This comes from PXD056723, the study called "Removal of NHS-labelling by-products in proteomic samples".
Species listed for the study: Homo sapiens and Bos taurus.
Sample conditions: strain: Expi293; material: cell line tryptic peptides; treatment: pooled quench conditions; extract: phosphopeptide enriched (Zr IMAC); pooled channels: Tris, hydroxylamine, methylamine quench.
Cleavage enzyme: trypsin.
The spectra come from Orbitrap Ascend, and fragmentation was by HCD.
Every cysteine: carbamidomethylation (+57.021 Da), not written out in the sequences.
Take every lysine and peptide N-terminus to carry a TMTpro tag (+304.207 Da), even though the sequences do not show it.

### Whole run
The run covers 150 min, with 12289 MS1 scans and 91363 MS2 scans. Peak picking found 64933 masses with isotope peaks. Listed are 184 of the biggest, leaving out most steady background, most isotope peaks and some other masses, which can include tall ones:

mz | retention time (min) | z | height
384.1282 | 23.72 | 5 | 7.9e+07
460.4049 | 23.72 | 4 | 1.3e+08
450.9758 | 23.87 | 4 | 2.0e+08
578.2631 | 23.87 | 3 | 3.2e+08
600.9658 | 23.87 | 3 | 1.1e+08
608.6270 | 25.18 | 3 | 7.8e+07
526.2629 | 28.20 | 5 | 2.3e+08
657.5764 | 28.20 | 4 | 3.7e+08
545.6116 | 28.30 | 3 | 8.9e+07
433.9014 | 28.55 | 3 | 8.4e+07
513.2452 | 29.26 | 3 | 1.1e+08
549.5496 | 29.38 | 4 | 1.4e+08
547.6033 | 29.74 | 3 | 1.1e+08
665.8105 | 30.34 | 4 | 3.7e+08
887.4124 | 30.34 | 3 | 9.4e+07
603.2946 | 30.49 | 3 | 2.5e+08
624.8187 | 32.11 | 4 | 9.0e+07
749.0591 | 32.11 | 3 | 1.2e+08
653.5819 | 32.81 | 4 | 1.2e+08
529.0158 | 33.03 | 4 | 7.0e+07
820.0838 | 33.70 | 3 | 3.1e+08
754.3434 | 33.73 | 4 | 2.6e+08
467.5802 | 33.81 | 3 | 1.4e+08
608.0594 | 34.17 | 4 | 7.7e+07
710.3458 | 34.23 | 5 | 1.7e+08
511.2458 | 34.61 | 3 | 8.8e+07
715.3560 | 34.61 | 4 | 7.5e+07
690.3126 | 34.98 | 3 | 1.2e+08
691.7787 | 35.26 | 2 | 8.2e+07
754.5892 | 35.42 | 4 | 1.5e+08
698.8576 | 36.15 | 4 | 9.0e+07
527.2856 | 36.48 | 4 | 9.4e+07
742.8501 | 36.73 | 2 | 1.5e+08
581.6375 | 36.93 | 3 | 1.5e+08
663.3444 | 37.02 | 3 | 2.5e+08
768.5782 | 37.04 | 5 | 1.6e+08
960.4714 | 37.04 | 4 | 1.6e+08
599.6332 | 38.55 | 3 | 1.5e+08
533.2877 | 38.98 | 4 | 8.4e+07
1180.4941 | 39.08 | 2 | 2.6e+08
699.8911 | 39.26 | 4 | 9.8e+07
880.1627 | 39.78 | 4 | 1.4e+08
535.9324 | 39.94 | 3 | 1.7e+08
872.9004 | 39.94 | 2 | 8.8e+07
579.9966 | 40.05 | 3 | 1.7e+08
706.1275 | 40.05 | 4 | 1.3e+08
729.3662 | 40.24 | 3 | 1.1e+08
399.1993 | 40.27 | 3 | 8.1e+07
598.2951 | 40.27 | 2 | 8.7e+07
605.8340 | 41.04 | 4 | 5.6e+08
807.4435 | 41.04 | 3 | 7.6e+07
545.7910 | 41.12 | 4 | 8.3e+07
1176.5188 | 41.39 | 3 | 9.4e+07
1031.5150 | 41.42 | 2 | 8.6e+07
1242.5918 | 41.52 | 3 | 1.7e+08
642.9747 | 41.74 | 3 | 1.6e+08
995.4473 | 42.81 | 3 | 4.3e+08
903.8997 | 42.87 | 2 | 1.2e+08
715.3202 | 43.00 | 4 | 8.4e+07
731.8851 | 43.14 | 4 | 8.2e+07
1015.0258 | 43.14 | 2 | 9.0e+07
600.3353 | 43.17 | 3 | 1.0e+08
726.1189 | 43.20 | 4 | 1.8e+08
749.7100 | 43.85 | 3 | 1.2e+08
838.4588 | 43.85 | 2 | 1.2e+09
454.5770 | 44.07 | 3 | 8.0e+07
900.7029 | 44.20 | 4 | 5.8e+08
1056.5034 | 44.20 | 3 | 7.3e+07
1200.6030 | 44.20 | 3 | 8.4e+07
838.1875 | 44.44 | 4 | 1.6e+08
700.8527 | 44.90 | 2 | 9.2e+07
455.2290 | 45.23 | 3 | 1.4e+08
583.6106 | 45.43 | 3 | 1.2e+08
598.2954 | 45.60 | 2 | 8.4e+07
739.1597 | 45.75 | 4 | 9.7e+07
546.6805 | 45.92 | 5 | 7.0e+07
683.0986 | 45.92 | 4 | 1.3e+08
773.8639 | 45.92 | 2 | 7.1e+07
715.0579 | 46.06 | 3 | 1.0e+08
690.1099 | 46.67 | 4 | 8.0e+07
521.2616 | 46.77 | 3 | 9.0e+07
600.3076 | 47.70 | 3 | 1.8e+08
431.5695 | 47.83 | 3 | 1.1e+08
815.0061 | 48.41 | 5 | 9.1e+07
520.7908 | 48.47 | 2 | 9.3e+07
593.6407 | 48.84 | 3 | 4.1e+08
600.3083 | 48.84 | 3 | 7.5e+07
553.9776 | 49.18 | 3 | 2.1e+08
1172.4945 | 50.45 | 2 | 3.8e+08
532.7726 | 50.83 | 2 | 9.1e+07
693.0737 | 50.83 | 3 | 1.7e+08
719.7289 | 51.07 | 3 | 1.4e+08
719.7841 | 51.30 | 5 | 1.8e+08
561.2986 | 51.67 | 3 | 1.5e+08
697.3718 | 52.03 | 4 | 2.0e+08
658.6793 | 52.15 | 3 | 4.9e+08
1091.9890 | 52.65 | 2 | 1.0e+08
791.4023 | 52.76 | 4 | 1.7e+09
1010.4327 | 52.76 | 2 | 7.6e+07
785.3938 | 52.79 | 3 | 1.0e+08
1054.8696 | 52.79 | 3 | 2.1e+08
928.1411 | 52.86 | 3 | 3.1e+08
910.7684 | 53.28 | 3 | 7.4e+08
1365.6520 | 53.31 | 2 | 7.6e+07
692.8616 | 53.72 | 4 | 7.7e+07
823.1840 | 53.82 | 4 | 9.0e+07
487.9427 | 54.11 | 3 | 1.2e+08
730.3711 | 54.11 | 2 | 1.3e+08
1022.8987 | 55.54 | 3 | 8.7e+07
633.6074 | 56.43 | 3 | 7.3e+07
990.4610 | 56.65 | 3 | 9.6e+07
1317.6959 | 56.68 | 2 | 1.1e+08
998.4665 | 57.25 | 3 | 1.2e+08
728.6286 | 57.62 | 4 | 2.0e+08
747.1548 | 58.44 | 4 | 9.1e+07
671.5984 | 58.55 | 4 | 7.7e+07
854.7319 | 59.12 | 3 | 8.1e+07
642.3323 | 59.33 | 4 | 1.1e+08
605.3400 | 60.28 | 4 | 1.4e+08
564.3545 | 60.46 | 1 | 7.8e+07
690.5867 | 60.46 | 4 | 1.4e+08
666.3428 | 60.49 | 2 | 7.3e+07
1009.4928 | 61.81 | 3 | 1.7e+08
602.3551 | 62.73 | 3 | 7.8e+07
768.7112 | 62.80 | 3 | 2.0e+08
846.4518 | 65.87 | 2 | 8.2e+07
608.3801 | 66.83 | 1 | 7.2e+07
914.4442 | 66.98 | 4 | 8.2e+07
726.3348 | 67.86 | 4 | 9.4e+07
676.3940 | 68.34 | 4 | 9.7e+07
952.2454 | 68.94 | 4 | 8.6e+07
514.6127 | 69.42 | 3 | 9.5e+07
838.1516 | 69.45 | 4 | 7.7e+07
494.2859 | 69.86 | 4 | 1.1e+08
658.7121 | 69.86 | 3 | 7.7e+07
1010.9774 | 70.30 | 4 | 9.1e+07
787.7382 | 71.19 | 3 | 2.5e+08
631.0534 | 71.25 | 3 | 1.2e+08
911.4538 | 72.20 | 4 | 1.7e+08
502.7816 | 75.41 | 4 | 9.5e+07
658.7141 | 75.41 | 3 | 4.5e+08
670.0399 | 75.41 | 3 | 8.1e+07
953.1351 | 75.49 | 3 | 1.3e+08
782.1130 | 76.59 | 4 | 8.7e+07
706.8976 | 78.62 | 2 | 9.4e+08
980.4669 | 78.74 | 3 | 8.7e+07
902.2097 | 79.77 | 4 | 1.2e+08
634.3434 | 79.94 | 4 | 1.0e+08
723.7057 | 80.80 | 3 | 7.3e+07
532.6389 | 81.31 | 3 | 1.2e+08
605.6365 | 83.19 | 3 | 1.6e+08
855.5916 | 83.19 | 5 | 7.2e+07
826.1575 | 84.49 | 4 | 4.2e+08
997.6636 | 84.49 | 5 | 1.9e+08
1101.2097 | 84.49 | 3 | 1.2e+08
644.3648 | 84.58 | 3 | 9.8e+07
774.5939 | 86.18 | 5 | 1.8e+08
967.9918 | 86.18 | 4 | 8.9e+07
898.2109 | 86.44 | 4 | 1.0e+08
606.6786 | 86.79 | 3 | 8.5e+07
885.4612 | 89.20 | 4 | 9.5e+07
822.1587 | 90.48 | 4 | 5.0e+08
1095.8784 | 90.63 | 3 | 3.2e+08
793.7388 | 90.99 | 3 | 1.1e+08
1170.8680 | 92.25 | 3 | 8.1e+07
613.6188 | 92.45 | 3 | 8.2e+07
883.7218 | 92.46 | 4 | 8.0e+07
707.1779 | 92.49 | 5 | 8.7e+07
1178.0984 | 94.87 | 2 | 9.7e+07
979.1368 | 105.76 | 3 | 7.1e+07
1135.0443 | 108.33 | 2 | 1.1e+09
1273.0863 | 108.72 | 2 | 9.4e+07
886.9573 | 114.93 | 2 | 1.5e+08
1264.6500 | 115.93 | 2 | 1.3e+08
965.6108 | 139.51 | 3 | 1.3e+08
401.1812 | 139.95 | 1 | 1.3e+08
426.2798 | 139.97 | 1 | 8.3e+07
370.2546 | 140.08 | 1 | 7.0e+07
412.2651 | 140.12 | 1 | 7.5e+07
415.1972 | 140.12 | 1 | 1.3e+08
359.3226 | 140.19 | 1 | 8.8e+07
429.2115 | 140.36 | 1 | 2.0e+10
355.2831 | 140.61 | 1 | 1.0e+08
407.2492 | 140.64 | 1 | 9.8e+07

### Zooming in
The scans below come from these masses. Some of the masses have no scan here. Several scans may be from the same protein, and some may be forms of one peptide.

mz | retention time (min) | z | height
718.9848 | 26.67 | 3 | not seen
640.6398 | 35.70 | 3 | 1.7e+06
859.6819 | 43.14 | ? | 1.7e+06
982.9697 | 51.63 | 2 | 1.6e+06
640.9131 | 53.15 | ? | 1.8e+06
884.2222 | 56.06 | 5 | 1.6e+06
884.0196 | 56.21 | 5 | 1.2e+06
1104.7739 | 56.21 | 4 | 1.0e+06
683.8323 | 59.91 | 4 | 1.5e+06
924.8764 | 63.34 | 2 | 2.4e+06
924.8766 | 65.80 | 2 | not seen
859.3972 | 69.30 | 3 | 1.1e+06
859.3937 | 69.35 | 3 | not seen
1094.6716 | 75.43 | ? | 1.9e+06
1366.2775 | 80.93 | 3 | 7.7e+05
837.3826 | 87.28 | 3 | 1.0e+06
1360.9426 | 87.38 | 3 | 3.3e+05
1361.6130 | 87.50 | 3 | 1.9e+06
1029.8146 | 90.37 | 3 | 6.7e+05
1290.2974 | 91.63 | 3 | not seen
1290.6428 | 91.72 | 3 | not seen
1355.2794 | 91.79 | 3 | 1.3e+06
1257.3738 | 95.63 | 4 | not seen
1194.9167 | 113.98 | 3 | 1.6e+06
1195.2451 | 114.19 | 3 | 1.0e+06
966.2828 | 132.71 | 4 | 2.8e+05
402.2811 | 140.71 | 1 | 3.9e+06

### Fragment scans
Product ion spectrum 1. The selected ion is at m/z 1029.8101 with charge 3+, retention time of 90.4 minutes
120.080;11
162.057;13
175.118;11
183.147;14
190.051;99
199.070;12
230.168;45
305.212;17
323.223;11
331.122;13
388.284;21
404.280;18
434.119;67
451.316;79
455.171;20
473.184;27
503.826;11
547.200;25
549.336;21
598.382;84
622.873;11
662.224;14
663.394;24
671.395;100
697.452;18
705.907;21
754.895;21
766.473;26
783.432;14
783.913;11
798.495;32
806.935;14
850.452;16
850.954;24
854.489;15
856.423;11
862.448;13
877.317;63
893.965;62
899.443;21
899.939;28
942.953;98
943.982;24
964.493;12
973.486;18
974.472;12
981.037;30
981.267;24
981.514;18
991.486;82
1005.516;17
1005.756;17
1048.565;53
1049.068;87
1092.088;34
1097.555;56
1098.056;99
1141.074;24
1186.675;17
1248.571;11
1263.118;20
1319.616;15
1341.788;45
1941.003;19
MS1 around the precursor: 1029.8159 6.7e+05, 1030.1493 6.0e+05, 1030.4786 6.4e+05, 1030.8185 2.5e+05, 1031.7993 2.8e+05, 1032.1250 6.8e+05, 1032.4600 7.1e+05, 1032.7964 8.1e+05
Putative IDs: {"VEQNSEPCAGSSSES(+79.97)DLQTVFK": "30%", "VEQNSEPCAGS(+79.97)SSESDLQTVFK": "20%", "VEQNSEPCAGSS(+79.97)SESDLQTVFK": "20%", "VEQNSEPCAGSSS(+79.97)ESDLQTVFK": "15%"}
Protein: Putative E3 ubiquitin-protein ligase UBR7 (UBR7, Q8N806)
Peak assignments for the first candidate: {"451.316": "y1", "598.382": "y2", "697.452": "y3", "798.495": "y4", "404.280": "b1", "862.448": "b5", "991.486": "b6", "1248.571": "b8", "1319.616": "b9", "973.486": "b6-H2O", "974.472": "b6-NH3", "331.122": "internal NSE", "120.080": "imm. F", "305.212": "tag ion"}

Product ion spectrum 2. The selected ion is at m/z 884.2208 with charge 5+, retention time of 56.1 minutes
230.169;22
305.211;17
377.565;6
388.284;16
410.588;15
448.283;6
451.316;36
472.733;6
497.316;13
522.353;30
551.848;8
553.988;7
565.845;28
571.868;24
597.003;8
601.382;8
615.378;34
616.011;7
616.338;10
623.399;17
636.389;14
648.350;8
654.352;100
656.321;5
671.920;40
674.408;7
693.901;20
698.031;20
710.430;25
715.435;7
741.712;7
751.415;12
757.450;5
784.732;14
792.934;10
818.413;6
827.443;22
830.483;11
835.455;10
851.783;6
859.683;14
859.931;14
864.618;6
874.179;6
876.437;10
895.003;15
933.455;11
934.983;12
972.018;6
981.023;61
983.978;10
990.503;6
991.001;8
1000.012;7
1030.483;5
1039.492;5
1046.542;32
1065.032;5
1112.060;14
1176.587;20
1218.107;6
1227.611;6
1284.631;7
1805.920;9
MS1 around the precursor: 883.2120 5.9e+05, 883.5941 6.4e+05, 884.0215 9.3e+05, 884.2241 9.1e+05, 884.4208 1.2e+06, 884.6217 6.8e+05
Putative IDs: {"KQQHVISTEEGDMMETNS(+79.97)T(+79.97)DDEKSTAK at M+1": "90%"}
Protein: Histone deacetylase complex subunit SAP130 (SAP130, Q9H0E3)
Peak assignments: {"451.316": "y1", "522.353": "y2", "623.399": "y3", "710.430": "y4", "571.868": "y5 2+", "636.389": "y6 2+", "693.901": "y7 2+", "751.415": "y8 2+", "497.316": "b3 2+", "565.845": "b4 2+", "377.565": "b4 3+", "615.378": "b5 2+", "410.588": "b5 3+", "671.920": "b6 2+", "448.283": "b6 3+", "715.435": "b7 2+", "830.483": "b9 2+", "553.988": "b9 3+", "895.003": "b10 2+", "597.003": "b10 3+", "616.011": "b11 3+", "981.023": "b12 2+", "654.352": "b12 3+", "1046.542": "b13 2+", "698.031": "b13 3+", "1112.060": "b14 2+", "741.712": "b14 3+", "1176.587": "b15 2+", "784.732": "b15 3+", "818.413": "b16 3+", "792.934": "y9-H3PO4 2+", "876.437": "y10-H3PO4 2+", "933.455": "y11-H3PO4 2+", "983.978": "y12-H3PO4 2+", "757.450": "b8-NH3 2+", "972.018": "b12-H2O 2+", "1218.107": "b16-H2O 2+", "305.211": "tag ion"}

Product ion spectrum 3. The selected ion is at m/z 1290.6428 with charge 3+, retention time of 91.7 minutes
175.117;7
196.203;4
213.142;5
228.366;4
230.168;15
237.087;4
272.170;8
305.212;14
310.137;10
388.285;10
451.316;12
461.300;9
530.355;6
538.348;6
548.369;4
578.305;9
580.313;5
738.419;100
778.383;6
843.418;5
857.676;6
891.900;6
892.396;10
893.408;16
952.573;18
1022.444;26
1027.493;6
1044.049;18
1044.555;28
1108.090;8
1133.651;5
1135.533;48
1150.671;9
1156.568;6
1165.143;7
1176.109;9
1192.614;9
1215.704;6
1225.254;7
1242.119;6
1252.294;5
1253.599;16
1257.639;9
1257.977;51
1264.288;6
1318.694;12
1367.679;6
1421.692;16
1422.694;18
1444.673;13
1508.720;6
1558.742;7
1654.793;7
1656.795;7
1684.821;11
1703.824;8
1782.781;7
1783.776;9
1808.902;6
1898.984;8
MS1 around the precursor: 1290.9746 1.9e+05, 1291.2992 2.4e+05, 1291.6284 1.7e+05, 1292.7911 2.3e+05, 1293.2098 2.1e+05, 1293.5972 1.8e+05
Putative IDs: {"SADEADELPPDLPKPPS(+79.97)PAPSSEDPGLAQPR at M+1": "99%"}
Protein: Bromo adjacent homology domain-containing 1 protein (BAHD1, Q8TBE0)
Peak assignments: {"175.117": "y1", "272.170": "y2", "738.419": "y7", "1253.599": "y12", "1421.692": "y14", "1782.781": "y17", "891.900": "y17 2+", "1367.679": "y23 2+", "1703.824": "y29 2+", "578.305": "b3", "778.383": "b5", "893.408": "b6", "1022.444": "b7", "1135.533": "b8", "1444.673": "b11", "1654.793": "b13", "1044.049": "b14 2+", "1508.720": "b23 2+", "1684.821": "y17-H3PO4", "1318.694": "y23-H3PO4 2+", "1257.639": "parent-H3PO4 3+", "310.137": "internal PPD", "530.355": "internal PK", "952.573": "internal PPDLPK", "305.212": "tag ion", "892.396": "y17 2+ iso1", "1044.555": "b14 2+ iso1", "1257.977": "parent-H3PO4 3+ iso1", "1422.694": "y14 iso1", "1783.776": "y17 iso1"}

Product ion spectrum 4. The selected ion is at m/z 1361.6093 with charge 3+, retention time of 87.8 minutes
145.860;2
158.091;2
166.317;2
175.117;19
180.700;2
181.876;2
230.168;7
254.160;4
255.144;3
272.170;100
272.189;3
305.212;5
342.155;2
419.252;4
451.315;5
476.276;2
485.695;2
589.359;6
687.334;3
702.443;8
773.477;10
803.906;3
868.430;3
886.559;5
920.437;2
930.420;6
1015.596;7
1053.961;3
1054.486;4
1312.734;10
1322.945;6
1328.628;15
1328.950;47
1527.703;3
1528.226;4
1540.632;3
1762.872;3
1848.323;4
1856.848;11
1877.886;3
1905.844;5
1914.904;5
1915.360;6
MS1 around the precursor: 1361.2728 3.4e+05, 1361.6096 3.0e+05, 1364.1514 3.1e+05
Putative IDs: {"NGILAIEGTGSDVDDDMS(+79.97)GDEKQDNESNVDPR at M+2": "35%", "NGILAIEGTGS(+79.97)DVDDDMSGDEKQDNESNVDPR at M+2": "25%", "NGILAIEGT(+79.97)GSDVDDDMSGDEKQ(+0.98)DNESNVDPR at M+1": "15%", "NGILAIEGT(+79.97)GSDVDDDMSGDEKQDNESNVDPR at M+2": "15%"}
Protein: Ubiquitin carboxyl-terminal hydrolase 9X (USP9X, Q93008)
Peak assignments for the first candidate: {"175.117": "y1", "272.170": "y2", "687.334": "y6", "930.420": "y8", "419.252": "b1", "476.276": "b2", "589.359": "b3", "702.443": "b4", "773.477": "b5", "886.559": "b6", "1015.596": "b7", "158.091": "y1-NH3", "254.160": "y2-H2O", "255.144": "y2-NH3", "305.212": "tag ion"}

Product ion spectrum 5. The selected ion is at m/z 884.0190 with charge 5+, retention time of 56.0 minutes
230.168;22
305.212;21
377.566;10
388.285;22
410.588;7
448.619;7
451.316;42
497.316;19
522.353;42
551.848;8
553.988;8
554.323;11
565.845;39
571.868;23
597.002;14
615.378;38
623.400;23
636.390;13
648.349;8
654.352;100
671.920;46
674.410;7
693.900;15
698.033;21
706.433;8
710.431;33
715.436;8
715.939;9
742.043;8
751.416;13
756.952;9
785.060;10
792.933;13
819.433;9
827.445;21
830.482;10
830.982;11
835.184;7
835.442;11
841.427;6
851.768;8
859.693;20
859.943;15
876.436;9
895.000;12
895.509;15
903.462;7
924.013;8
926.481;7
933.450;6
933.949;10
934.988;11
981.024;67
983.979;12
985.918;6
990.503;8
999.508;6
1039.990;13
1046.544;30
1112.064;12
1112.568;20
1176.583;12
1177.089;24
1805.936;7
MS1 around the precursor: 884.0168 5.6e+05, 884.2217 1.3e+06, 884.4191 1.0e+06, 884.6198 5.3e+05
Putative IDs: {"KQQHVISTEEGDMMETNS(+79.97)T(+79.97)DDEKSTAK": "98%"}
Protein: Histone deacetylase complex subunit SAP130 (SAP130, Q9H0E3)
Peak assignments: {"451.316": "y1", "522.353": "y2", "623.400": "y3", "710.431": "y4", "571.868": "y5 2+", "636.390": "y6 2+", "693.900": "y7 2+", "751.416": "y8 2+", "497.316": "b3 2+", "565.845": "b4 2+", "377.566": "b4 3+", "615.378": "b5 2+", "410.588": "b5 3+", "671.920": "b6 2+", "715.436": "b7 2+", "830.482": "b9 2+", "553.988": "b9 3+", "895.000": "b10 2+", "597.002": "b10 3+", "981.024": "b12 2+", "654.352": "b12 3+", "1046.544": "b13 2+", "698.033": "b13 3+", "1112.064": "b14 2+", "1176.583": "b15 2+", "792.933": "y9-H3PO4 2+", "876.436": "y10-H3PO4 2+", "933.450": "y11-H3PO4 2+", "983.979": "y12-H3PO4 2+", "706.433": "b7-H2O 2+", "756.952": "b8-H2O 2+", "305.212": "tag ion", "554.323": "b9 3+ iso1", "715.939": "b7 2+ iso1", "830.982": "b9 2+ iso1", "895.509": "b10 2+ iso1", "933.949": "y11-H3PO4 2+ iso1", "1112.568": "b14 2+ iso1", "1177.089": "b15 2+ iso1"}

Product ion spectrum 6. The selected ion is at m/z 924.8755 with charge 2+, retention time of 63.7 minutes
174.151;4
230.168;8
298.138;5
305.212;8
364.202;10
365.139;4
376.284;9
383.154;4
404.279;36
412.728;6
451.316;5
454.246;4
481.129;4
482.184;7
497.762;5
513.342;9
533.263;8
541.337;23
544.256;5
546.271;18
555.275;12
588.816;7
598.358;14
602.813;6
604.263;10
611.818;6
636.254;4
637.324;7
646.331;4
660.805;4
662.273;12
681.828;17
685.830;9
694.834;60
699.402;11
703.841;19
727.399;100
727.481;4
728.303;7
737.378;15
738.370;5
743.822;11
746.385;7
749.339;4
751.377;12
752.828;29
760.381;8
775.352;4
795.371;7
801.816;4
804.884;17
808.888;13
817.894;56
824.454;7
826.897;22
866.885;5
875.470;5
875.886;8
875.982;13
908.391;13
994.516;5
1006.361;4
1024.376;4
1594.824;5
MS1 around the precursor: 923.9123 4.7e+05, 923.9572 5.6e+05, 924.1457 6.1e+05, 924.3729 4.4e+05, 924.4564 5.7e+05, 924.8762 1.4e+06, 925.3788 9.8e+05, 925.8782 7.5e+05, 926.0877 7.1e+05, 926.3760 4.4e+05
Putative IDs: {"VHGEPT(+79.97)SDLS(+79.97)DID": "70%", "VHGEPTS(+79.97)DLS(+79.97)DID": "25%"}
Protein: Bromodomain-containing protein 1 (BRD1, O95696)
Peak assignments for the first candidate: {"404.279": "b1", "541.337": "b2", "598.358": "b3", "727.399": "b4", "824.454": "b5", "604.263": "b8 2+", "660.805": "b9 2+", "801.816": "b11 2+", "544.256": "y5-H3PO4", "1024.376": "y9-H3PO4", "454.246": "b6-H3PO4 2+", "994.516": "b7-H3PO4", "497.762": "b7-H3PO4 2+", "555.275": "b8-H3PO4 2+", "611.818": "b9-H3PO4 2+", "752.828": "b11-H3PO4 2+", "376.284": "a1", "513.342": "a2", "699.402": "a4", "875.886": "parent-H3PO4 2+", "481.129": "internal PT(+79.97)SD", "305.212": "tag ion"}

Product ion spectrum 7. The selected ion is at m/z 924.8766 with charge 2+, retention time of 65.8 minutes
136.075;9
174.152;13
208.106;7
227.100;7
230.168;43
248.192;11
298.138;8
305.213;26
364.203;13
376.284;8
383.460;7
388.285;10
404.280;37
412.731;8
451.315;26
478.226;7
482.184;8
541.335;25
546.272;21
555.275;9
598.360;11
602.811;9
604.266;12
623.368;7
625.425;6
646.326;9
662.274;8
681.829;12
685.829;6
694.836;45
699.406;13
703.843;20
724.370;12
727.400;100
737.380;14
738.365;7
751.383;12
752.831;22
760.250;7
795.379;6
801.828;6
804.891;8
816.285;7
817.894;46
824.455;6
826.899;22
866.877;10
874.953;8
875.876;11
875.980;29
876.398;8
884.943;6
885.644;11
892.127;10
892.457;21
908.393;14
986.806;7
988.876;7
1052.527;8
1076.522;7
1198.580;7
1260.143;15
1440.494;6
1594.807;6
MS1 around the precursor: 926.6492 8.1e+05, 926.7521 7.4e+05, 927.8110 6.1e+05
Putative IDs: {"VHGEPTS(+79.97)DLS(+79.97)DID": "70%", "VHGEPT(+79.97)SDLS(+79.97)DID": "30%"}
Protein: Bromodomain-containing protein 1 (BRD1, O95696)
Peak assignments for the first candidate: {"404.280": "b1", "541.335": "b2", "598.360": "b3", "727.400": "b4", "824.455": "b5", "604.266": "b8 2+", "801.828": "b11 2+", "555.275": "b8-H3PO4 2+", "752.831": "b11-H3PO4 2+", "376.284": "a1", "699.406": "a4", "305.213": "tag ion"}

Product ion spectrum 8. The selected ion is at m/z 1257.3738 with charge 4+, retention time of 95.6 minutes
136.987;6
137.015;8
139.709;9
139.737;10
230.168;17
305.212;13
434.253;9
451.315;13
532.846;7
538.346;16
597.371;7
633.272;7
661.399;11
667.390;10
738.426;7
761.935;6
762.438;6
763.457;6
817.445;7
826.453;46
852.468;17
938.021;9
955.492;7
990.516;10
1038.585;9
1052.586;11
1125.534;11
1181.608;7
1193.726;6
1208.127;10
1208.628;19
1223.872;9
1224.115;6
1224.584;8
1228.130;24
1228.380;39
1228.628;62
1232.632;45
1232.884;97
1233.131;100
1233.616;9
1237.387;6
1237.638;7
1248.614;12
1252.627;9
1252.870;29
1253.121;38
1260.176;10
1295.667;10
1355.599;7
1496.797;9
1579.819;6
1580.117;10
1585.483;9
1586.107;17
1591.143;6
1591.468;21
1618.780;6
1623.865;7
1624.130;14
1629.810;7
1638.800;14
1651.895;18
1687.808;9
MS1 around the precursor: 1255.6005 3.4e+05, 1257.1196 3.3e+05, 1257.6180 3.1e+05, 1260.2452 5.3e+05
Putative IDs: {"EVKVEQNSEPCAGSSSES(+79.97)DLQTVFKNESLNAESK at M+2": "20%", "EVKVEQNSEPCAGSS(+79.97)SESDLQTVFKNESLNAESK at M+2": "20%", "EVKVEQNSEPCAGSSS(+79.97)ESDLQTVFKNESLNAESK at M+2": "20%", "EVKVEQNSEPCAGS(+79.97)SSESDLQTVFKNESLNAESK at M+2": "20%"}
Protein: Putative E3 ubiquitin-protein ligase UBR7 (UBR7, Q8N806), if the peptide is right
Peak assignments for the first candidate: {"451.315": "y1", "538.346": "y2", "667.390": "y3", "738.426": "y4", "852.468": "y5", "1052.586": "y7", "1181.608": "y8", "1295.667": "y9", "938.021": "y11 2+", "434.253": "b1", "532.846": "b4 2+", "1193.726": "b5", "597.371": "b5 2+", "661.399": "b6 2+", "761.935": "b8 2+", "1651.895": "b9", "826.453": "b9 2+", "990.516": "b12 2+", "817.445": "b9-H2O 2+", "1248.614": "b18-H3PO4 2+", "1252.627": "parent-NH3 4+", "305.212": "tag ion", "762.438": "b8 2+ iso1", "1252.870": "parent-NH3 4+ iso1", "1253.121": "parent-NH3 4+ iso2"}

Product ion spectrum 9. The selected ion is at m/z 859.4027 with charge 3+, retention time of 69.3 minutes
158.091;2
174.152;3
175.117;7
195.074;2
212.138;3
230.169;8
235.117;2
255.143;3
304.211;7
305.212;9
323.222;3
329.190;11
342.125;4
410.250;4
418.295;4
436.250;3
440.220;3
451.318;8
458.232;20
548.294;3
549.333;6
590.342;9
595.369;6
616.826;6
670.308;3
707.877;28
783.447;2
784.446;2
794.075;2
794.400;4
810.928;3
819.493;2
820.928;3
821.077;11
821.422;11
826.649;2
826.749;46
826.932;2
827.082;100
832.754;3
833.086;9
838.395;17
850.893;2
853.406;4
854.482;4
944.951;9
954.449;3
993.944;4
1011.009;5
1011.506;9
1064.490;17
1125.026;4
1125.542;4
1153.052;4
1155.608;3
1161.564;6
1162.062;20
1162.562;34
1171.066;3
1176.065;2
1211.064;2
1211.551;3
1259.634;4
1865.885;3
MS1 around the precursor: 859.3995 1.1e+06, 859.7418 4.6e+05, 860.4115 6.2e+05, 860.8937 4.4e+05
Putative IDs: {"LGDLGGGSRDLS(+79.97)PEPAPDEGPR": "90%"}
Protein: Bromo adjacent homology domain-containing 1 protein (BAHD1, Q8TBE0)
Peak assignments: {"175.117": "y1", "329.190": "y3", "458.232": "y4", "670.308": "y6", "838.395": "y8", "1064.490": "y10", "993.944": "y19 2+", "418.295": "b1", "590.342": "b3", "616.826": "b10 2+", "158.091": "y1-NH3", "255.143": "y2-NH3", "440.220": "y4-H2O", "707.877": "b12-H3PO4 2+", "820.928": "b14-H3PO4 2+", "944.951": "b16-H2O 2+", "1011.009": "b18-H3PO4 2+", "826.749": "parent-H3PO4 3+", "853.406": "parent-H2O 3+", "342.125": "internal PDE", "305.212": "tag ion", "827.082": "parent-H3PO4 3+ iso1", "1011.506": "b18-H3PO4 2+ iso1"}

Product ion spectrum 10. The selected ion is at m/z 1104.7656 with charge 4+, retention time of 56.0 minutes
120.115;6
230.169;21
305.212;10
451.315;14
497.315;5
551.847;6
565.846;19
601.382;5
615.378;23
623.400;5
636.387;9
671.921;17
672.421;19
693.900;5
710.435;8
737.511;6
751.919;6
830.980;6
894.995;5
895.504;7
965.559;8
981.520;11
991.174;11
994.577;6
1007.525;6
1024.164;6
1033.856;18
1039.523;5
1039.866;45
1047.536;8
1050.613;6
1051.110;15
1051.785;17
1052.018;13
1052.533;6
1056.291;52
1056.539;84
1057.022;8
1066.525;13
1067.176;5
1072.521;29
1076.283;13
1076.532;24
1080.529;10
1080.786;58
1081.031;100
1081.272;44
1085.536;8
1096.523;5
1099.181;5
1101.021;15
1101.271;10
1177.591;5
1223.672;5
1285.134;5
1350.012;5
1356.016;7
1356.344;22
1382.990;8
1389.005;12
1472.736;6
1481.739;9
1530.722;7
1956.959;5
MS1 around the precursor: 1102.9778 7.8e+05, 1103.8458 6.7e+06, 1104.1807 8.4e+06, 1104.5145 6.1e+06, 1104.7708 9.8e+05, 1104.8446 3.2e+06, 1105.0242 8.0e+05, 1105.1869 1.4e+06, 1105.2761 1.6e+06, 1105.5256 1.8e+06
Putative IDs: {"KQQHVISTEEGDMMETNS(+79.97)T(+79.97)DDEKSTAK": "25%", "KQQHVISTEEGDMMET(+79.97)NS(+79.97)TDDEKSTAK": "25%", "KQQHVISTEEGDMMET(+79.97)NST(+79.97)DDEKSTAK": "10%", "KQQHVIS(+79.97)T(+79.97)EEGDMMETNSTDDEKSTAK": "10%"}
Protein: Histone deacetylase complex subunit SAP130 (SAP130, Q9H0E3), if the peptide is right
Peak assignments for the first candidate: {"451.315": "y1", "623.400": "y3", "710.435": "y4", "636.387": "y6 2+", "693.900": "y7 2+", "737.511": "b1", "497.315": "b3 2+", "565.846": "b4 2+", "615.378": "b5 2+", "671.921": "b6 2+", "894.995": "b10 2+", "305.212": "tag ion", "672.421": "b6 2+ iso1", "895.504": "b10 2+ iso1"}

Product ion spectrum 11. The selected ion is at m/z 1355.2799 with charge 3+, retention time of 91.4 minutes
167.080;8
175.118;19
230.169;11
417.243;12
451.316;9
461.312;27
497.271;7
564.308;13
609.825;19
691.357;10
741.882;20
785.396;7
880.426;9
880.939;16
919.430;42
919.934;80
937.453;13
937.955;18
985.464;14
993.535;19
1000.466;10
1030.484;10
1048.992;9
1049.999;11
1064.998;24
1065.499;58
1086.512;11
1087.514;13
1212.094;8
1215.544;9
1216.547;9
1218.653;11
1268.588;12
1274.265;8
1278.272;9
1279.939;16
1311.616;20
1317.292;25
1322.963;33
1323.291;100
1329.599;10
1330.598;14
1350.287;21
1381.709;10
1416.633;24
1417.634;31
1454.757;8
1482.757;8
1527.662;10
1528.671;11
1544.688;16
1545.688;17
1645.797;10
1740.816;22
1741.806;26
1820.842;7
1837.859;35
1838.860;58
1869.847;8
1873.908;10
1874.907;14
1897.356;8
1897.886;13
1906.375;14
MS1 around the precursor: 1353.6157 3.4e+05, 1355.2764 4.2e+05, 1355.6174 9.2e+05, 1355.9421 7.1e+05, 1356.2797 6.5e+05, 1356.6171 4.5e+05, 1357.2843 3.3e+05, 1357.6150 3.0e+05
Putative IDs: {"RPYTGNPQYTYNNWS(+79.97)PPVQSNETSNGYFLER": "99%"}
Protein: Ubiquitin carboxyl-terminal hydrolase 9X (USP9X, Q93008)
Peak assignments: {"175.118": "y1", "417.243": "y3", "564.308": "y4", "985.464": "y8", "1086.512": "y9", "1215.544": "y10", "1329.599": "y11", "1416.633": "y12", "1544.688": "y13", "1740.816": "y15", "1837.859": "y16", "919.430": "y16 2+", "461.312": "b1", "993.535": "b6", "497.271": "b6 2+", "1218.653": "b8", "609.825": "b8 2+", "1381.709": "b9", "691.357": "b9 2+", "1482.757": "b10", "741.882": "b10 2+", "1645.797": "b11", "880.426": "b12 2+", "1873.908": "b13", "937.453": "b13 2+", "1030.484": "b14 2+", "1527.662": "y13-NH3", "1820.842": "y16-NH3", "1064.998": "b15-H3PO4 2+", "1454.757": "a10", "919.934": "y16 2+ iso1", "937.955": "b13 2+ iso1", "1065.499": "b15-H3PO4 2+ iso1", "1087.514": "y9 iso1", "1216.547": "y10 iso1", "1330.598": "y11 iso1", "1417.634": "y12 iso1", "1528.671": "y13-NH3 iso1", "1545.688": "y13 iso1", "1741.806": "y15 iso1", "1838.860": "y16 iso1", "1874.907": "b13 iso1"}

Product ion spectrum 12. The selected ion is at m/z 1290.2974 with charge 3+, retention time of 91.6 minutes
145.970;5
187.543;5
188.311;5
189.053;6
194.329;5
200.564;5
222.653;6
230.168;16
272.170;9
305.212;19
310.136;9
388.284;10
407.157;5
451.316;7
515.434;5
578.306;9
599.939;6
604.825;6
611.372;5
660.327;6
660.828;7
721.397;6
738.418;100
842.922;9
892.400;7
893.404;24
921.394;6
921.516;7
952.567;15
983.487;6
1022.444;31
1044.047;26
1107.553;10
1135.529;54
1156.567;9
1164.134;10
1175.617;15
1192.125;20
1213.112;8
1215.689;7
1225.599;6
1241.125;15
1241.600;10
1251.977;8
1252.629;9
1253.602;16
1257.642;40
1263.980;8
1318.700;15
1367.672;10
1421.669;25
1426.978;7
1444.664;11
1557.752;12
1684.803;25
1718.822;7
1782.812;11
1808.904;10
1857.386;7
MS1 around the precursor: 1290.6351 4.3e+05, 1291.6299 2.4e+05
Putative IDs: {"SADEADELPPDLPKPPS(+79.97)PAPSSEDPGLAQPR": "90%"}
Protein: Bromo adjacent homology domain-containing 1 protein (BAHD1, Q8TBE0)
Peak assignments: {"272.170": "y2", "738.418": "y7", "1156.567": "y11", "1253.602": "y12", "1421.669": "y14", "1782.812": "y17", "1213.112": "y20 2+", "1367.672": "y23 2+", "578.306": "b3", "893.404": "b6", "1022.444": "b7", "1135.529": "b8", "1444.664": "b11", "1557.752": "b12", "1044.047": "b14 2+", "721.397": "y7-NH3", "1684.803": "y17-H3PO4", "842.922": "y17-H3PO4 2+", "1164.134": "y20-H3PO4 2+", "1318.700": "y23-H3PO4 2+", "1175.617": "b17-H3PO4 2+", "1257.642": "parent-H3PO4 3+", "310.136": "internal PPD", "952.567": "internal PPDLPK", "305.212": "tag ion"}

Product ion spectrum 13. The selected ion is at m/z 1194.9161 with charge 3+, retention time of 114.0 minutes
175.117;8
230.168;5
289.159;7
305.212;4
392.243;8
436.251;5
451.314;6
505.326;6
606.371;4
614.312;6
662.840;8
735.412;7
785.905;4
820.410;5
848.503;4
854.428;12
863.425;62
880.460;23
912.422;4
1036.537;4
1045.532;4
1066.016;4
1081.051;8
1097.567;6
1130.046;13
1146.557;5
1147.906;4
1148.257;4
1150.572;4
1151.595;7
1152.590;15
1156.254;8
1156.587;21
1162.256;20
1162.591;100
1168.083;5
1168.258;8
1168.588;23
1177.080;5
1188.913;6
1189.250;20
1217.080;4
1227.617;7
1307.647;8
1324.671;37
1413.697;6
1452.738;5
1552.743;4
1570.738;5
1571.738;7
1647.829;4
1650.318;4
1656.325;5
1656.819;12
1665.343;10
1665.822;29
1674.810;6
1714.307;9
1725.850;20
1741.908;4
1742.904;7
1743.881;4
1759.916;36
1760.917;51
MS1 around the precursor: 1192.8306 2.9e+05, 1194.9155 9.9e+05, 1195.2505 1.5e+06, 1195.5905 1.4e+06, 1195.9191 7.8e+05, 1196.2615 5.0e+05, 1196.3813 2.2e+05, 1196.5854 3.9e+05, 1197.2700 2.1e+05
Putative IDs: {"SLTEISTDFDRSS(+79.97)PPLQPPPVNSLTTENR": "98%"}
Protein: Ubiquitin carboxyl-terminal hydrolase CYLD (CYLD, Q9NQC7)
Peak assignments: {"175.117": "y1", "289.159": "y2", "820.410": "y7", "1227.617": "y11", "614.312": "y11 2+", "1324.671": "y12", "662.840": "y12 2+", "1452.738": "y13", "1759.916": "y16", "880.460": "y16 2+", "392.243": "b1", "505.326": "b2", "606.371": "b3", "735.412": "b4", "848.503": "b5", "1151.595": "b8", "1413.697": "b10", "1656.819": "b12", "912.422": "b13 2+", "1066.016": "b16 2+", "1130.046": "b17 2+", "1307.647": "y12-NH3", "1741.908": "y16-H2O", "1742.904": "y16-NH3", "1036.537": "y19-H3PO4 2+", "1552.743": "b11-NH3", "1725.850": "b13-H3PO4", "863.425": "b13-H3PO4 2+", "1081.051": "b17-H3PO4 2+", "1162.256": "parent-H3PO4 3+", "1188.913": "parent-H2O 3+", "1189.250": "parent-NH3 3+", "436.251": "internal PPLQ", "305.212": "tag ion", "1760.917": "y16 iso1"}

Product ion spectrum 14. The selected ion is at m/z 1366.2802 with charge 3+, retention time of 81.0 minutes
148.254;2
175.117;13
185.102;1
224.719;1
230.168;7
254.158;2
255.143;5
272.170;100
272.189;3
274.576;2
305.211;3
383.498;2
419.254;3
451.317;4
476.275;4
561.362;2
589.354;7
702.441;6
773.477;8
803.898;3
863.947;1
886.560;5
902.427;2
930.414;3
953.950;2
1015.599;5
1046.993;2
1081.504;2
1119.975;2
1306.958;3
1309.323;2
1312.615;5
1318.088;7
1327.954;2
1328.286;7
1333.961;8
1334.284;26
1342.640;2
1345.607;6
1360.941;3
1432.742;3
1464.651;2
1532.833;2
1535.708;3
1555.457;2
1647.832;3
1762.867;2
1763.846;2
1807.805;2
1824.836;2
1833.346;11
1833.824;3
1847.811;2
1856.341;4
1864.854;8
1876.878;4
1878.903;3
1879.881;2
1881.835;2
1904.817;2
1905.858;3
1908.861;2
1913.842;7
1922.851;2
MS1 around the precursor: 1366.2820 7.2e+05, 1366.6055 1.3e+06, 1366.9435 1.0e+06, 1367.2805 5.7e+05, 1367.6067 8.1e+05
Putative IDs: {"NGILAIEGTGSDVDDDM(+15.99)S(+79.97)GDEKQDNESNVDPR": "85%"}
Protein: Ubiquitin carboxyl-terminal hydrolase 9X (USP9X, Q93008)
Peak assignments: {"175.117": "y1", "272.170": "y2", "930.414": "y8", "953.950": "y14 2+", "419.254": "b1", "476.275": "b2", "589.354": "b3", "702.441": "b4", "773.477": "b5", "886.560": "b6", "1015.599": "b7", "1432.742": "b12", "1876.878": "b16", "254.158": "y2-H2O", "255.143": "y2-NH3", "1904.817": "b30-NH3 2+", "561.362": "a3", "305.211": "tag ion"}

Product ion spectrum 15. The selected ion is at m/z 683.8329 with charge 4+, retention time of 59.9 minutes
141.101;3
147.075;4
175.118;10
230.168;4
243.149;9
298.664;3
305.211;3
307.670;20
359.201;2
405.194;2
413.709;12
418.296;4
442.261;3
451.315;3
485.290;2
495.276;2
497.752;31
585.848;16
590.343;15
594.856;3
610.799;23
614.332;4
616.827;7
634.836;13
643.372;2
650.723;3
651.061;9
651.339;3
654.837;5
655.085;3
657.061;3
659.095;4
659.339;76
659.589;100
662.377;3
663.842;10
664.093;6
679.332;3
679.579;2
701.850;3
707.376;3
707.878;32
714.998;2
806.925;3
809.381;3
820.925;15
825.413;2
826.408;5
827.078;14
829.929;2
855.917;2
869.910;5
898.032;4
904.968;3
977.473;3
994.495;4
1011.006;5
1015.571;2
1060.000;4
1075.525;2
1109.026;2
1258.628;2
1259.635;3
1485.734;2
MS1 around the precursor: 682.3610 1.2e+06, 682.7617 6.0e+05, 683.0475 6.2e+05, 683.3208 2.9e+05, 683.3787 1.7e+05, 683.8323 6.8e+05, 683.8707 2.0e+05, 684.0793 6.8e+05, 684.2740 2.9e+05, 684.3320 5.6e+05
Relative to scan 9, this peptide measures about 156.12 Da heavier. The peaks in common include that scan's b1, b3, b10 2+ and y1. Shifted by that mass: scan 9's y6 to 826.408 (y7 here), y8 to 994.495 (y9 here).
Putative IDs: {"LGDLGGGSRDLS(+79.97)PEPAPDEGPRR": "90%"}
Protein: Bromo adjacent homology domain-containing 1 protein (BAHD1, Q8TBE0)
Peak assignments: {"175.118": "y1", "485.290": "y4", "243.149": "y4 2+", "614.332": "y5", "307.670": "y5 2+", "826.408": "y7", "413.709": "y7 2+", "994.495": "y9", "497.752": "y9 2+", "610.799": "y11 2+", "714.998": "y20 3+", "418.296": "b1", "590.343": "b3", "616.827": "b10 2+", "869.910": "b14 2+", "1060.000": "b18 2+", "298.664": "y5-H2O 2+", "809.381": "y7-NH3", "405.194": "y7-NH3 2+", "977.473": "y9-NH3", "701.850": "y13-H3PO4 2+", "1109.026": "y22-H3PO4 2+", "707.878": "b12-H3PO4 2+", "820.925": "b14-H3PO4 2+", "904.968": "b16-H3PO4 2+", "1011.006": "b18-H3PO4 2+", "1075.525": "b19-H3PO4 2+", "659.339": "parent-H3PO4 4+", "679.332": "parent-H2O 4+", "679.579": "parent-NH3 4+", "305.211": "tag ion", "659.589": "parent-H3PO4 4+ iso1"}

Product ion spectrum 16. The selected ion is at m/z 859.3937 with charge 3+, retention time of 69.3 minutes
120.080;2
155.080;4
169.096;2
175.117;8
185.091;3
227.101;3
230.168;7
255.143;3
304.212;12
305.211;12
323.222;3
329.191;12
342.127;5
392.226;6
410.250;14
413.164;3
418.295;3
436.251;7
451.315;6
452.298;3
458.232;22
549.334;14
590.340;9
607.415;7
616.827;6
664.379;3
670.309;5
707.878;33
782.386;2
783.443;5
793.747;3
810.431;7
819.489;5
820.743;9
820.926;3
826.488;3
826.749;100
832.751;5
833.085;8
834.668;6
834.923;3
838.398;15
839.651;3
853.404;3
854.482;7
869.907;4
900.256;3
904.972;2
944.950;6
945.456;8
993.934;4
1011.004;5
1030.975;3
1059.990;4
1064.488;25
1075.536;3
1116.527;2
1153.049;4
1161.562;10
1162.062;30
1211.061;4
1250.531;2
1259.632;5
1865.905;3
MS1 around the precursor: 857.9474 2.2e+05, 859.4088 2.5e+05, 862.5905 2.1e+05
The same precursor as scan 9 and at about the same time. Recurring here: scan 9's b10 2+, y1, y3, y4, y6, y8, y10 and y19 2+.
Putative IDs: {"LGDLGGGSRDLS(+79.97)PEPAPDEGPR": "90%"}
Protein: Bromo adjacent homology domain-containing 1 protein (BAHD1, Q8TBE0)
Peak assignments: {"175.117": "y1", "329.191": "y3", "458.232": "y4", "670.309": "y6", "838.398": "y8", "1064.488": "y10", "993.934": "y19 2+", "418.295": "b1", "590.340": "b3", "616.827": "b10 2+", "869.907": "b14 2+", "1059.990": "b18 2+", "255.143": "y2-NH3", "1030.975": "y21-H3PO4 2+", "707.878": "b12-H3PO4 2+", "820.926": "b14-H3PO4 2+", "904.972": "b16-H3PO4 2+", "944.950": "b16-H2O 2+", "945.456": "b16-NH3 2+", "1011.004": "b18-H3PO4 2+", "1075.536": "b19-H3PO4 2+", "826.749": "parent-H3PO4 3+", "853.404": "parent-H2O 3+", "155.080": "internal GP", "169.096": "internal PA", "227.101": "internal PE", "342.127": "internal PDE", "413.164": "internal APDE", "305.211": "tag ion"}

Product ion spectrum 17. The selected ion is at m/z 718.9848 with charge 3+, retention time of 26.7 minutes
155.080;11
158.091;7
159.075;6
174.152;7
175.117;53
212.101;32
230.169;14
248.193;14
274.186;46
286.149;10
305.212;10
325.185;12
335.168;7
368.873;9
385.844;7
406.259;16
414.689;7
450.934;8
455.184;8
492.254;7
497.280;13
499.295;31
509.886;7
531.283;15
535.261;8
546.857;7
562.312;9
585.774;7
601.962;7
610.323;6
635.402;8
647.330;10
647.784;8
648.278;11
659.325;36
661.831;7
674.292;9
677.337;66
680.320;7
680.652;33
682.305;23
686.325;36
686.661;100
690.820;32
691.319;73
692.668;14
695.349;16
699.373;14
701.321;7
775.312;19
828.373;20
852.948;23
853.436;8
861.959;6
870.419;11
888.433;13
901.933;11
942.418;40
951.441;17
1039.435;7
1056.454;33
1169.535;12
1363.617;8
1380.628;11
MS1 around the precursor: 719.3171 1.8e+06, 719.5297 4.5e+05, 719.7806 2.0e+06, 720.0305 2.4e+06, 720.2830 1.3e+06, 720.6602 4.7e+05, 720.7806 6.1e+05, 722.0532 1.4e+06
Putative IDs: {"TS(+79.97)SDPNLNNHCQEVR": "60%", "TSS(+79.97)DPNLNNHCQEVR": "40%"}
Protein: Phosphatidylinositol-3,5-bisphosphate 3-phosphatase MTMR4 (MTMR4, Q9NYA4)
Peak assignments for the first candidate: {"175.117": "y1", "274.186": "y2", "531.283": "y4", "691.319": "y5", "828.373": "y6", "414.689": "y6 2+", "942.418": "y7", "1056.454": "y8", "1169.535": "y9", "1380.628": "y11", "690.820": "y11 2+", "406.259": "b1", "775.312": "b4", "158.091": "y1-NH3", "674.292": "y5-NH3", "1039.435": "y8-NH3", "1363.617": "y11-NH3", "682.305": "y11-NH3 2+", "562.312": "b3-H3PO4", "677.337": "b4-H3PO4", "888.433": "b6-H3PO4", "686.325": "parent-H3PO4 3+", "212.101": "internal PN", "325.185": "internal PNL", "305.212": "tag ion"}

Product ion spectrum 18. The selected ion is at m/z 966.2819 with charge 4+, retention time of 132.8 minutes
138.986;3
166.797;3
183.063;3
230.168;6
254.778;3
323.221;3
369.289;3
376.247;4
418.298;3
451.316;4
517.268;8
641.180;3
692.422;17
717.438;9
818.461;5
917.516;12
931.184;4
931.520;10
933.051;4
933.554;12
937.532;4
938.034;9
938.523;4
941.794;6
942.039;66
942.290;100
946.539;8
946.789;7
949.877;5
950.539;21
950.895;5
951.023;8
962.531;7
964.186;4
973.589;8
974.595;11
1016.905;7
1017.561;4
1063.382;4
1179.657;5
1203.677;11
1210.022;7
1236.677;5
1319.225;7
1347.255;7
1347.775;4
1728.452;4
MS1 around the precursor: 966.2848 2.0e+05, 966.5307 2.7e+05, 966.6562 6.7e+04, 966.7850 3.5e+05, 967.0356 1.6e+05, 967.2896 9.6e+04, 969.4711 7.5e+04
Putative IDs: {"AILDAEPGPRPALQPS(+79.97)PSIRLPLDAPLPGSK": "90%"}
Protein: TBC1 domain family member 10A (TBC1D10A, Q9BXI6)
Peak assignments: {"451.316": "y1", "692.422": "y4", "973.589": "y7", "933.051": "y15 2+", "931.184": "y23 3+", "376.247": "b1", "717.438": "b4", "917.516": "b6", "941.794": "parent-H3PO4 4+", "931.520": "y23 3+ iso1"}

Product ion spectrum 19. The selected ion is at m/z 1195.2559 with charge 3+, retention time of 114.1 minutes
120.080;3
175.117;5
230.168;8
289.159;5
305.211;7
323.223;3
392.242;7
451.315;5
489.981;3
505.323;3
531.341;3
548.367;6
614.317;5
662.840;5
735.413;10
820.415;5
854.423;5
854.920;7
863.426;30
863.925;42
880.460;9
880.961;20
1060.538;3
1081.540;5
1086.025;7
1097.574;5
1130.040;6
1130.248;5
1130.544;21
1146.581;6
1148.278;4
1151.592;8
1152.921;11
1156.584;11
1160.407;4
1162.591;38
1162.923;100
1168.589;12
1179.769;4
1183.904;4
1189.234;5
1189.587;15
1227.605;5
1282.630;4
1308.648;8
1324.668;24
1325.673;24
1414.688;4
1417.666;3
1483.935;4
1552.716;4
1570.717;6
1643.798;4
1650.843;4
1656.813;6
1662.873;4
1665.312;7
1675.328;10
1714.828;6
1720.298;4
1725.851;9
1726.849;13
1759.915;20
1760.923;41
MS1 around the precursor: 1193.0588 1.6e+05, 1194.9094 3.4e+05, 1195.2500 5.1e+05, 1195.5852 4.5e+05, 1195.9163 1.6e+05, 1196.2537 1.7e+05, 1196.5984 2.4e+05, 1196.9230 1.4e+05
Putative IDs: {"SLTEISTDFDRSS(+79.97)PPLQPPPVNSLTTENR at M+1": "85%"}
Protein: Ubiquitin carboxyl-terminal hydrolase CYLD (CYLD, Q9NQC7)
Peak assignments: {"175.117": "y1", "289.159": "y2", "820.415": "y7", "1227.605": "y11", "614.317": "y11 2+", "1324.668": "y12", "662.840": "y12 2+", "1662.873": "y15", "1759.915": "y16", "880.460": "y16 2+", "392.242": "b1", "505.323": "b2", "735.413": "b4", "1151.592": "b8", "1656.813": "b12", "1130.040": "b17 2+", "1725.851": "b13-H3PO4", "863.426": "b13-H3PO4 2+", "1189.234": "parent-NH3 3+", "120.080": "imm. F", "305.211": "tag ion", "863.925": "b13-H3PO4 2+ iso1", "880.961": "y16 2+ iso1", "1130.544": "b17 2+ iso1", "1325.673": "y12 iso1", "1726.849": "b13-H3PO4 iso1", "1760.923": "y16 iso1"}

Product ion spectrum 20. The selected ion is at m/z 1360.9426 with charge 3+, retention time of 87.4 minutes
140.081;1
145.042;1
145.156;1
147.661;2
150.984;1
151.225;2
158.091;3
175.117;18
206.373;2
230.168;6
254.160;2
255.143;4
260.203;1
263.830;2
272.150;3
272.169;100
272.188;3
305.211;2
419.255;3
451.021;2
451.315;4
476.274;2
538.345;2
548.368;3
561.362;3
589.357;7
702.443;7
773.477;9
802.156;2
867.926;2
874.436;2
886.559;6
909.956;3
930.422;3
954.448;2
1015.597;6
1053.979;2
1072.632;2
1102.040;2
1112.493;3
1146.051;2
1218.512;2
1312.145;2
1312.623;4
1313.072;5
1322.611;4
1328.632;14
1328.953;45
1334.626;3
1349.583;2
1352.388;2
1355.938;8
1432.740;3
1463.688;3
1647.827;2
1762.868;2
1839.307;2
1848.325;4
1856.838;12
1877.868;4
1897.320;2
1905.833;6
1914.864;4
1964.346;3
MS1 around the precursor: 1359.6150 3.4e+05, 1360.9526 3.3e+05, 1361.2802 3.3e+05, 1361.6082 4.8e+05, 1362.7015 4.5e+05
Compared with scan 14, the neutral mass is about 16.01 Da lighter. The peaks in common include that scan's b4, b5, b6, b7, b12, y1, y2 and y8.
Putative IDs: {"NGILAIEGTGSDVDDDMS(+79.97)GDEKQDNESNVDPR": "85%"}
Protein: Ubiquitin carboxyl-terminal hydrolase 9X (USP9X, Q93008)
Peak assignments: {"175.117": "y1", "272.169": "y2", "930.422": "y8", "867.926": "y12 2+", "419.255": "b1", "476.274": "b2", "589.357": "b3", "702.443": "b4", "773.477": "b5", "886.559": "b6", "1015.597": "b7", "1072.632": "b8", "1432.740": "b12", "158.091": "y1-NH3", "254.160": "y2-H2O", "255.143": "y2-NH3", "1053.979": "y16-H3PO4 2+", "1839.307": "b29-NH3 2+", "561.362": "a3", "305.211": "tag ion"}

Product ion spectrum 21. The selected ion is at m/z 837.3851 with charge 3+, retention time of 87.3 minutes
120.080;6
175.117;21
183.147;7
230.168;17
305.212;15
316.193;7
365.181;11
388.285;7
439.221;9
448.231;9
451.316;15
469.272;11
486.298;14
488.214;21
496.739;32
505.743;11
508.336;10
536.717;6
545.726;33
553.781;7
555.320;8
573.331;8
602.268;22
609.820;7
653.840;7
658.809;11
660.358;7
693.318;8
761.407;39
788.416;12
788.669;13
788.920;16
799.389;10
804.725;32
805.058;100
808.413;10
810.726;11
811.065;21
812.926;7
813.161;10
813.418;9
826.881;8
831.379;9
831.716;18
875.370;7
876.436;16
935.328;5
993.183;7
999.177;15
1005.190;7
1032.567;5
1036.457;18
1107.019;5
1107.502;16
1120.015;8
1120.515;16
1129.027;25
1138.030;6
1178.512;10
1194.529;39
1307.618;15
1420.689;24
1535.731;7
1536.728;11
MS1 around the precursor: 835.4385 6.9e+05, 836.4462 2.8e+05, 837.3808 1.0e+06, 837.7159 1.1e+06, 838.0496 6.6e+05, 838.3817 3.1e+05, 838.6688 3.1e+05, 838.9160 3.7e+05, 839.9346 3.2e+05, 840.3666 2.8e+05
Putative IDs: {"T(+79.97)RSMDDLLSACDTSSPLTR": "50%", "TRS(+79.97)MDDLLSACDTSSPLTR": "50%"}
Protein: Phosphatidylinositol-3,5-bisphosphate 3-phosphatase MTMR4 (MTMR4, Q9NYA4)
Peak assignments for the first candidate: {"175.117": "y1", "486.298": "y4", "573.331": "y5", "660.358": "y6", "761.407": "y7", "876.436": "y8", "1036.457": "y9", "1107.502": "y10", "1194.529": "y11", "1307.618": "y12", "1420.689": "y13", "1535.731": "y14", "365.181": "b3 2+", "488.214": "b5 2+", "545.726": "b6 2+", "602.268": "b7 2+", "658.809": "b8 2+", "875.370": "b12 2+", "469.272": "y4-NH3", "555.320": "y5-H2O", "316.193": "b3-H3PO4 2+", "439.221": "b5-H3PO4 2+", "496.739": "b6-H3PO4 2+", "536.717": "b6-H2O 2+", "609.820": "b8-H3PO4 2+", "693.318": "b9-H2O 2+", "1536.728": "b11-H3PO4", "804.725": "parent-H3PO4 3+", "831.379": "parent-H2O 3+", "831.716": "parent-NH3 3+", "305.212": "tag ion"}

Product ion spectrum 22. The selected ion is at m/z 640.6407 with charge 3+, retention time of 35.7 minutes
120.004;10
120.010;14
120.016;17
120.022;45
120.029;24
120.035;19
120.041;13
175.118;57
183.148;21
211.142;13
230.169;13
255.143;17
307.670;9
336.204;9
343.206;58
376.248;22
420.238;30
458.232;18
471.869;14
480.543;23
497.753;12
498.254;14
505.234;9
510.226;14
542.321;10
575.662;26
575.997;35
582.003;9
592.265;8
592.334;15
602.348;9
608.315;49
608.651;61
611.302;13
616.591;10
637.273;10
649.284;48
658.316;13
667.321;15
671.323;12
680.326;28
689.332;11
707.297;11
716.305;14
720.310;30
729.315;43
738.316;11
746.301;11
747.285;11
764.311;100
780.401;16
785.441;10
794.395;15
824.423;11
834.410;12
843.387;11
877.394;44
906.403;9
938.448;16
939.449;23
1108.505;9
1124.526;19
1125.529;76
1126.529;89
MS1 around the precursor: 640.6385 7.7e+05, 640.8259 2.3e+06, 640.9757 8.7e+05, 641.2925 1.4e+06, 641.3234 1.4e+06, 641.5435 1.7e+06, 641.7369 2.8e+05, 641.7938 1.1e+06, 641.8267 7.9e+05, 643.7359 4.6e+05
Compared with scan 15, this peptide measures about 812.40 Da lighter. Shared peaks include that scan's y1, y5 2+ and y9 2+.
Putative IDs: {"DLS(+79.97)PEPAPDEGPRR": "90%"}
Protein: Bromo adjacent homology domain-containing 1 protein (BAHD1, Q8TBE0)
Peak assignments: {"175.118": "y1", "307.670": "y5 2+", "497.753": "y9 2+", "420.238": "b1", "602.348": "b3-H3PO4", "824.423": "b13-H3PO4 2+", "498.254": "y9 2+ iso1"}

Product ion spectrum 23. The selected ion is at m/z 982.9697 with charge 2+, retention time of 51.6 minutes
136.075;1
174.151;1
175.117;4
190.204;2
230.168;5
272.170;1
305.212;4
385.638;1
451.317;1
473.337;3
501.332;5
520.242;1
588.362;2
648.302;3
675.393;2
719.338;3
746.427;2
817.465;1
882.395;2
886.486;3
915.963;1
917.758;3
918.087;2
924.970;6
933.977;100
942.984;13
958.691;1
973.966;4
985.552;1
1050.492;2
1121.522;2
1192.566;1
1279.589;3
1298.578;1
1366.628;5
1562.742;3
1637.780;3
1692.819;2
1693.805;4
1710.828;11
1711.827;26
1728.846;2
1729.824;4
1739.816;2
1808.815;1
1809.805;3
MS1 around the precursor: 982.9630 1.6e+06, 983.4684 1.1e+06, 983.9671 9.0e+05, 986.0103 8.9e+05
Putative IDs: unassigned

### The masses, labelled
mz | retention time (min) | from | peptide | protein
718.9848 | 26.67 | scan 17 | TS(+79.97)SDPNLNNHCQEVR (site uncertain) | MTMR4
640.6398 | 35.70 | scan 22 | DLS(+79.97)PEPAPDEGPRR | BAHD1
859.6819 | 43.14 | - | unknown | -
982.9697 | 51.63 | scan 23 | unknown | -
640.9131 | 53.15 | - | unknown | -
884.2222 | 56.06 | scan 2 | KQQHVISTEEGDMMETNS(+79.97)T(+79.97)DDEKSTAK at M+1 | SAP130
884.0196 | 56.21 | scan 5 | KQQHVISTEEGDMMETNS(+79.97)T(+79.97)DDEKSTAK | SAP130
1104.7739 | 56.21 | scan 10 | KQQHVISTEEGDMMETNS(+79.97)T(+79.97)DDEKSTAK (only a guess) | SAP130, if the peptide is right
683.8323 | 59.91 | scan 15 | LGDLGGGSRDLS(+79.97)PEPAPDEGPRR | BAHD1
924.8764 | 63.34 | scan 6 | VHGEPT(+79.97)SDLS(+79.97)DID (site uncertain) | BRD1
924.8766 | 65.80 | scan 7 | VHGEPTS(+79.97)DLS(+79.97)DID (site uncertain) | BRD1
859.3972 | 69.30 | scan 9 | LGDLGGGSRDLS(+79.97)PEPAPDEGPR | BAHD1
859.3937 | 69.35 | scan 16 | LGDLGGGSRDLS(+79.97)PEPAPDEGPR | BAHD1
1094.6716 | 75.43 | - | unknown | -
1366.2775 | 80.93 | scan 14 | NGILAIEGTGSDVDDDM(+15.99)S(+79.97)GDEKQDNESNVDPR | USP9X
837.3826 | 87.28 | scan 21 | T(+79.97)RSMDDLLSACDTSSPLTR (site uncertain) | MTMR4
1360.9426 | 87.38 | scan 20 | NGILAIEGTGSDVDDDMS(+79.97)GDEKQDNESNVDPR | USP9X
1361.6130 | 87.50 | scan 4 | NGILAIEGTGSDVDDDMS(+79.97)GDEKQDNESNVDPR at M+2 (modification uncertain) | USP9X
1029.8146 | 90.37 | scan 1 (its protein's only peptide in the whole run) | VEQNSEPCAGSSSES(+79.97)DLQTVFK (site uncertain) | UBR7 (rests on one peptide)
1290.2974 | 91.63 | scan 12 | SADEADELPPDLPKPPS(+79.97)PAPSSEDPGLAQPR | BAHD1
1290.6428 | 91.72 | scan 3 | SADEADELPPDLPKPPS(+79.97)PAPSSEDPGLAQPR at M+1 | BAHD1
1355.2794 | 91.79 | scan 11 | RPYTGNPQYTYNNWS(+79.97)PPVQSNETSNGYFLER | USP9X
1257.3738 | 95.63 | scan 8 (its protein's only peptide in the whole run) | EVKVEQNSEPCAGSSSES(+79.97)DLQTVFKNESLNAESK at M+2 (only a guess) | UBR7, if the peptide is right (rests on one peptide)
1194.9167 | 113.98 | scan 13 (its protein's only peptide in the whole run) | SLTEISTDFDRSS(+79.97)PPLQPPPVNSLTTENR | CYLD (rests on one peptide)
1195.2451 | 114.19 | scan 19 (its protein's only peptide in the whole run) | SLTEISTDFDRSS(+79.97)PPLQPPPVNSLTTENR at M+1 | CYLD (rests on one peptide)
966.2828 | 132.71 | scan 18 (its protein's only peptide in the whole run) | AILDAEPGPRPALQPS(+79.97)PSIRLPLDAPLPGSK | TBC1D10A (rests on one peptide)
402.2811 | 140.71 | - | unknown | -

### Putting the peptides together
- Scans 3, 9, 12, 15, 16 and 22: 4 peptides of Bromo adjacent homology domain-containing 1 protein (BAHD1, Q8TBE0). These scans cover residues 85-115 and 173-195 of its 780 residues.
- Scans 4, 11, 14 and 20: 2 peptides of Ubiquitin carboxyl-terminal hydrolase 9X (USP9X, Q93008). These scans cover residues 1583-1614 and 2429-2459 of its 2554 residues.
- Scans 17 and 21: 2 peptides of Phosphatidylinositol-3,5-bisphosphate 3-phosphatase MTMR4 (MTMR4, Q9NYA4). These scans cover residues 608-641 of its 1195 residues.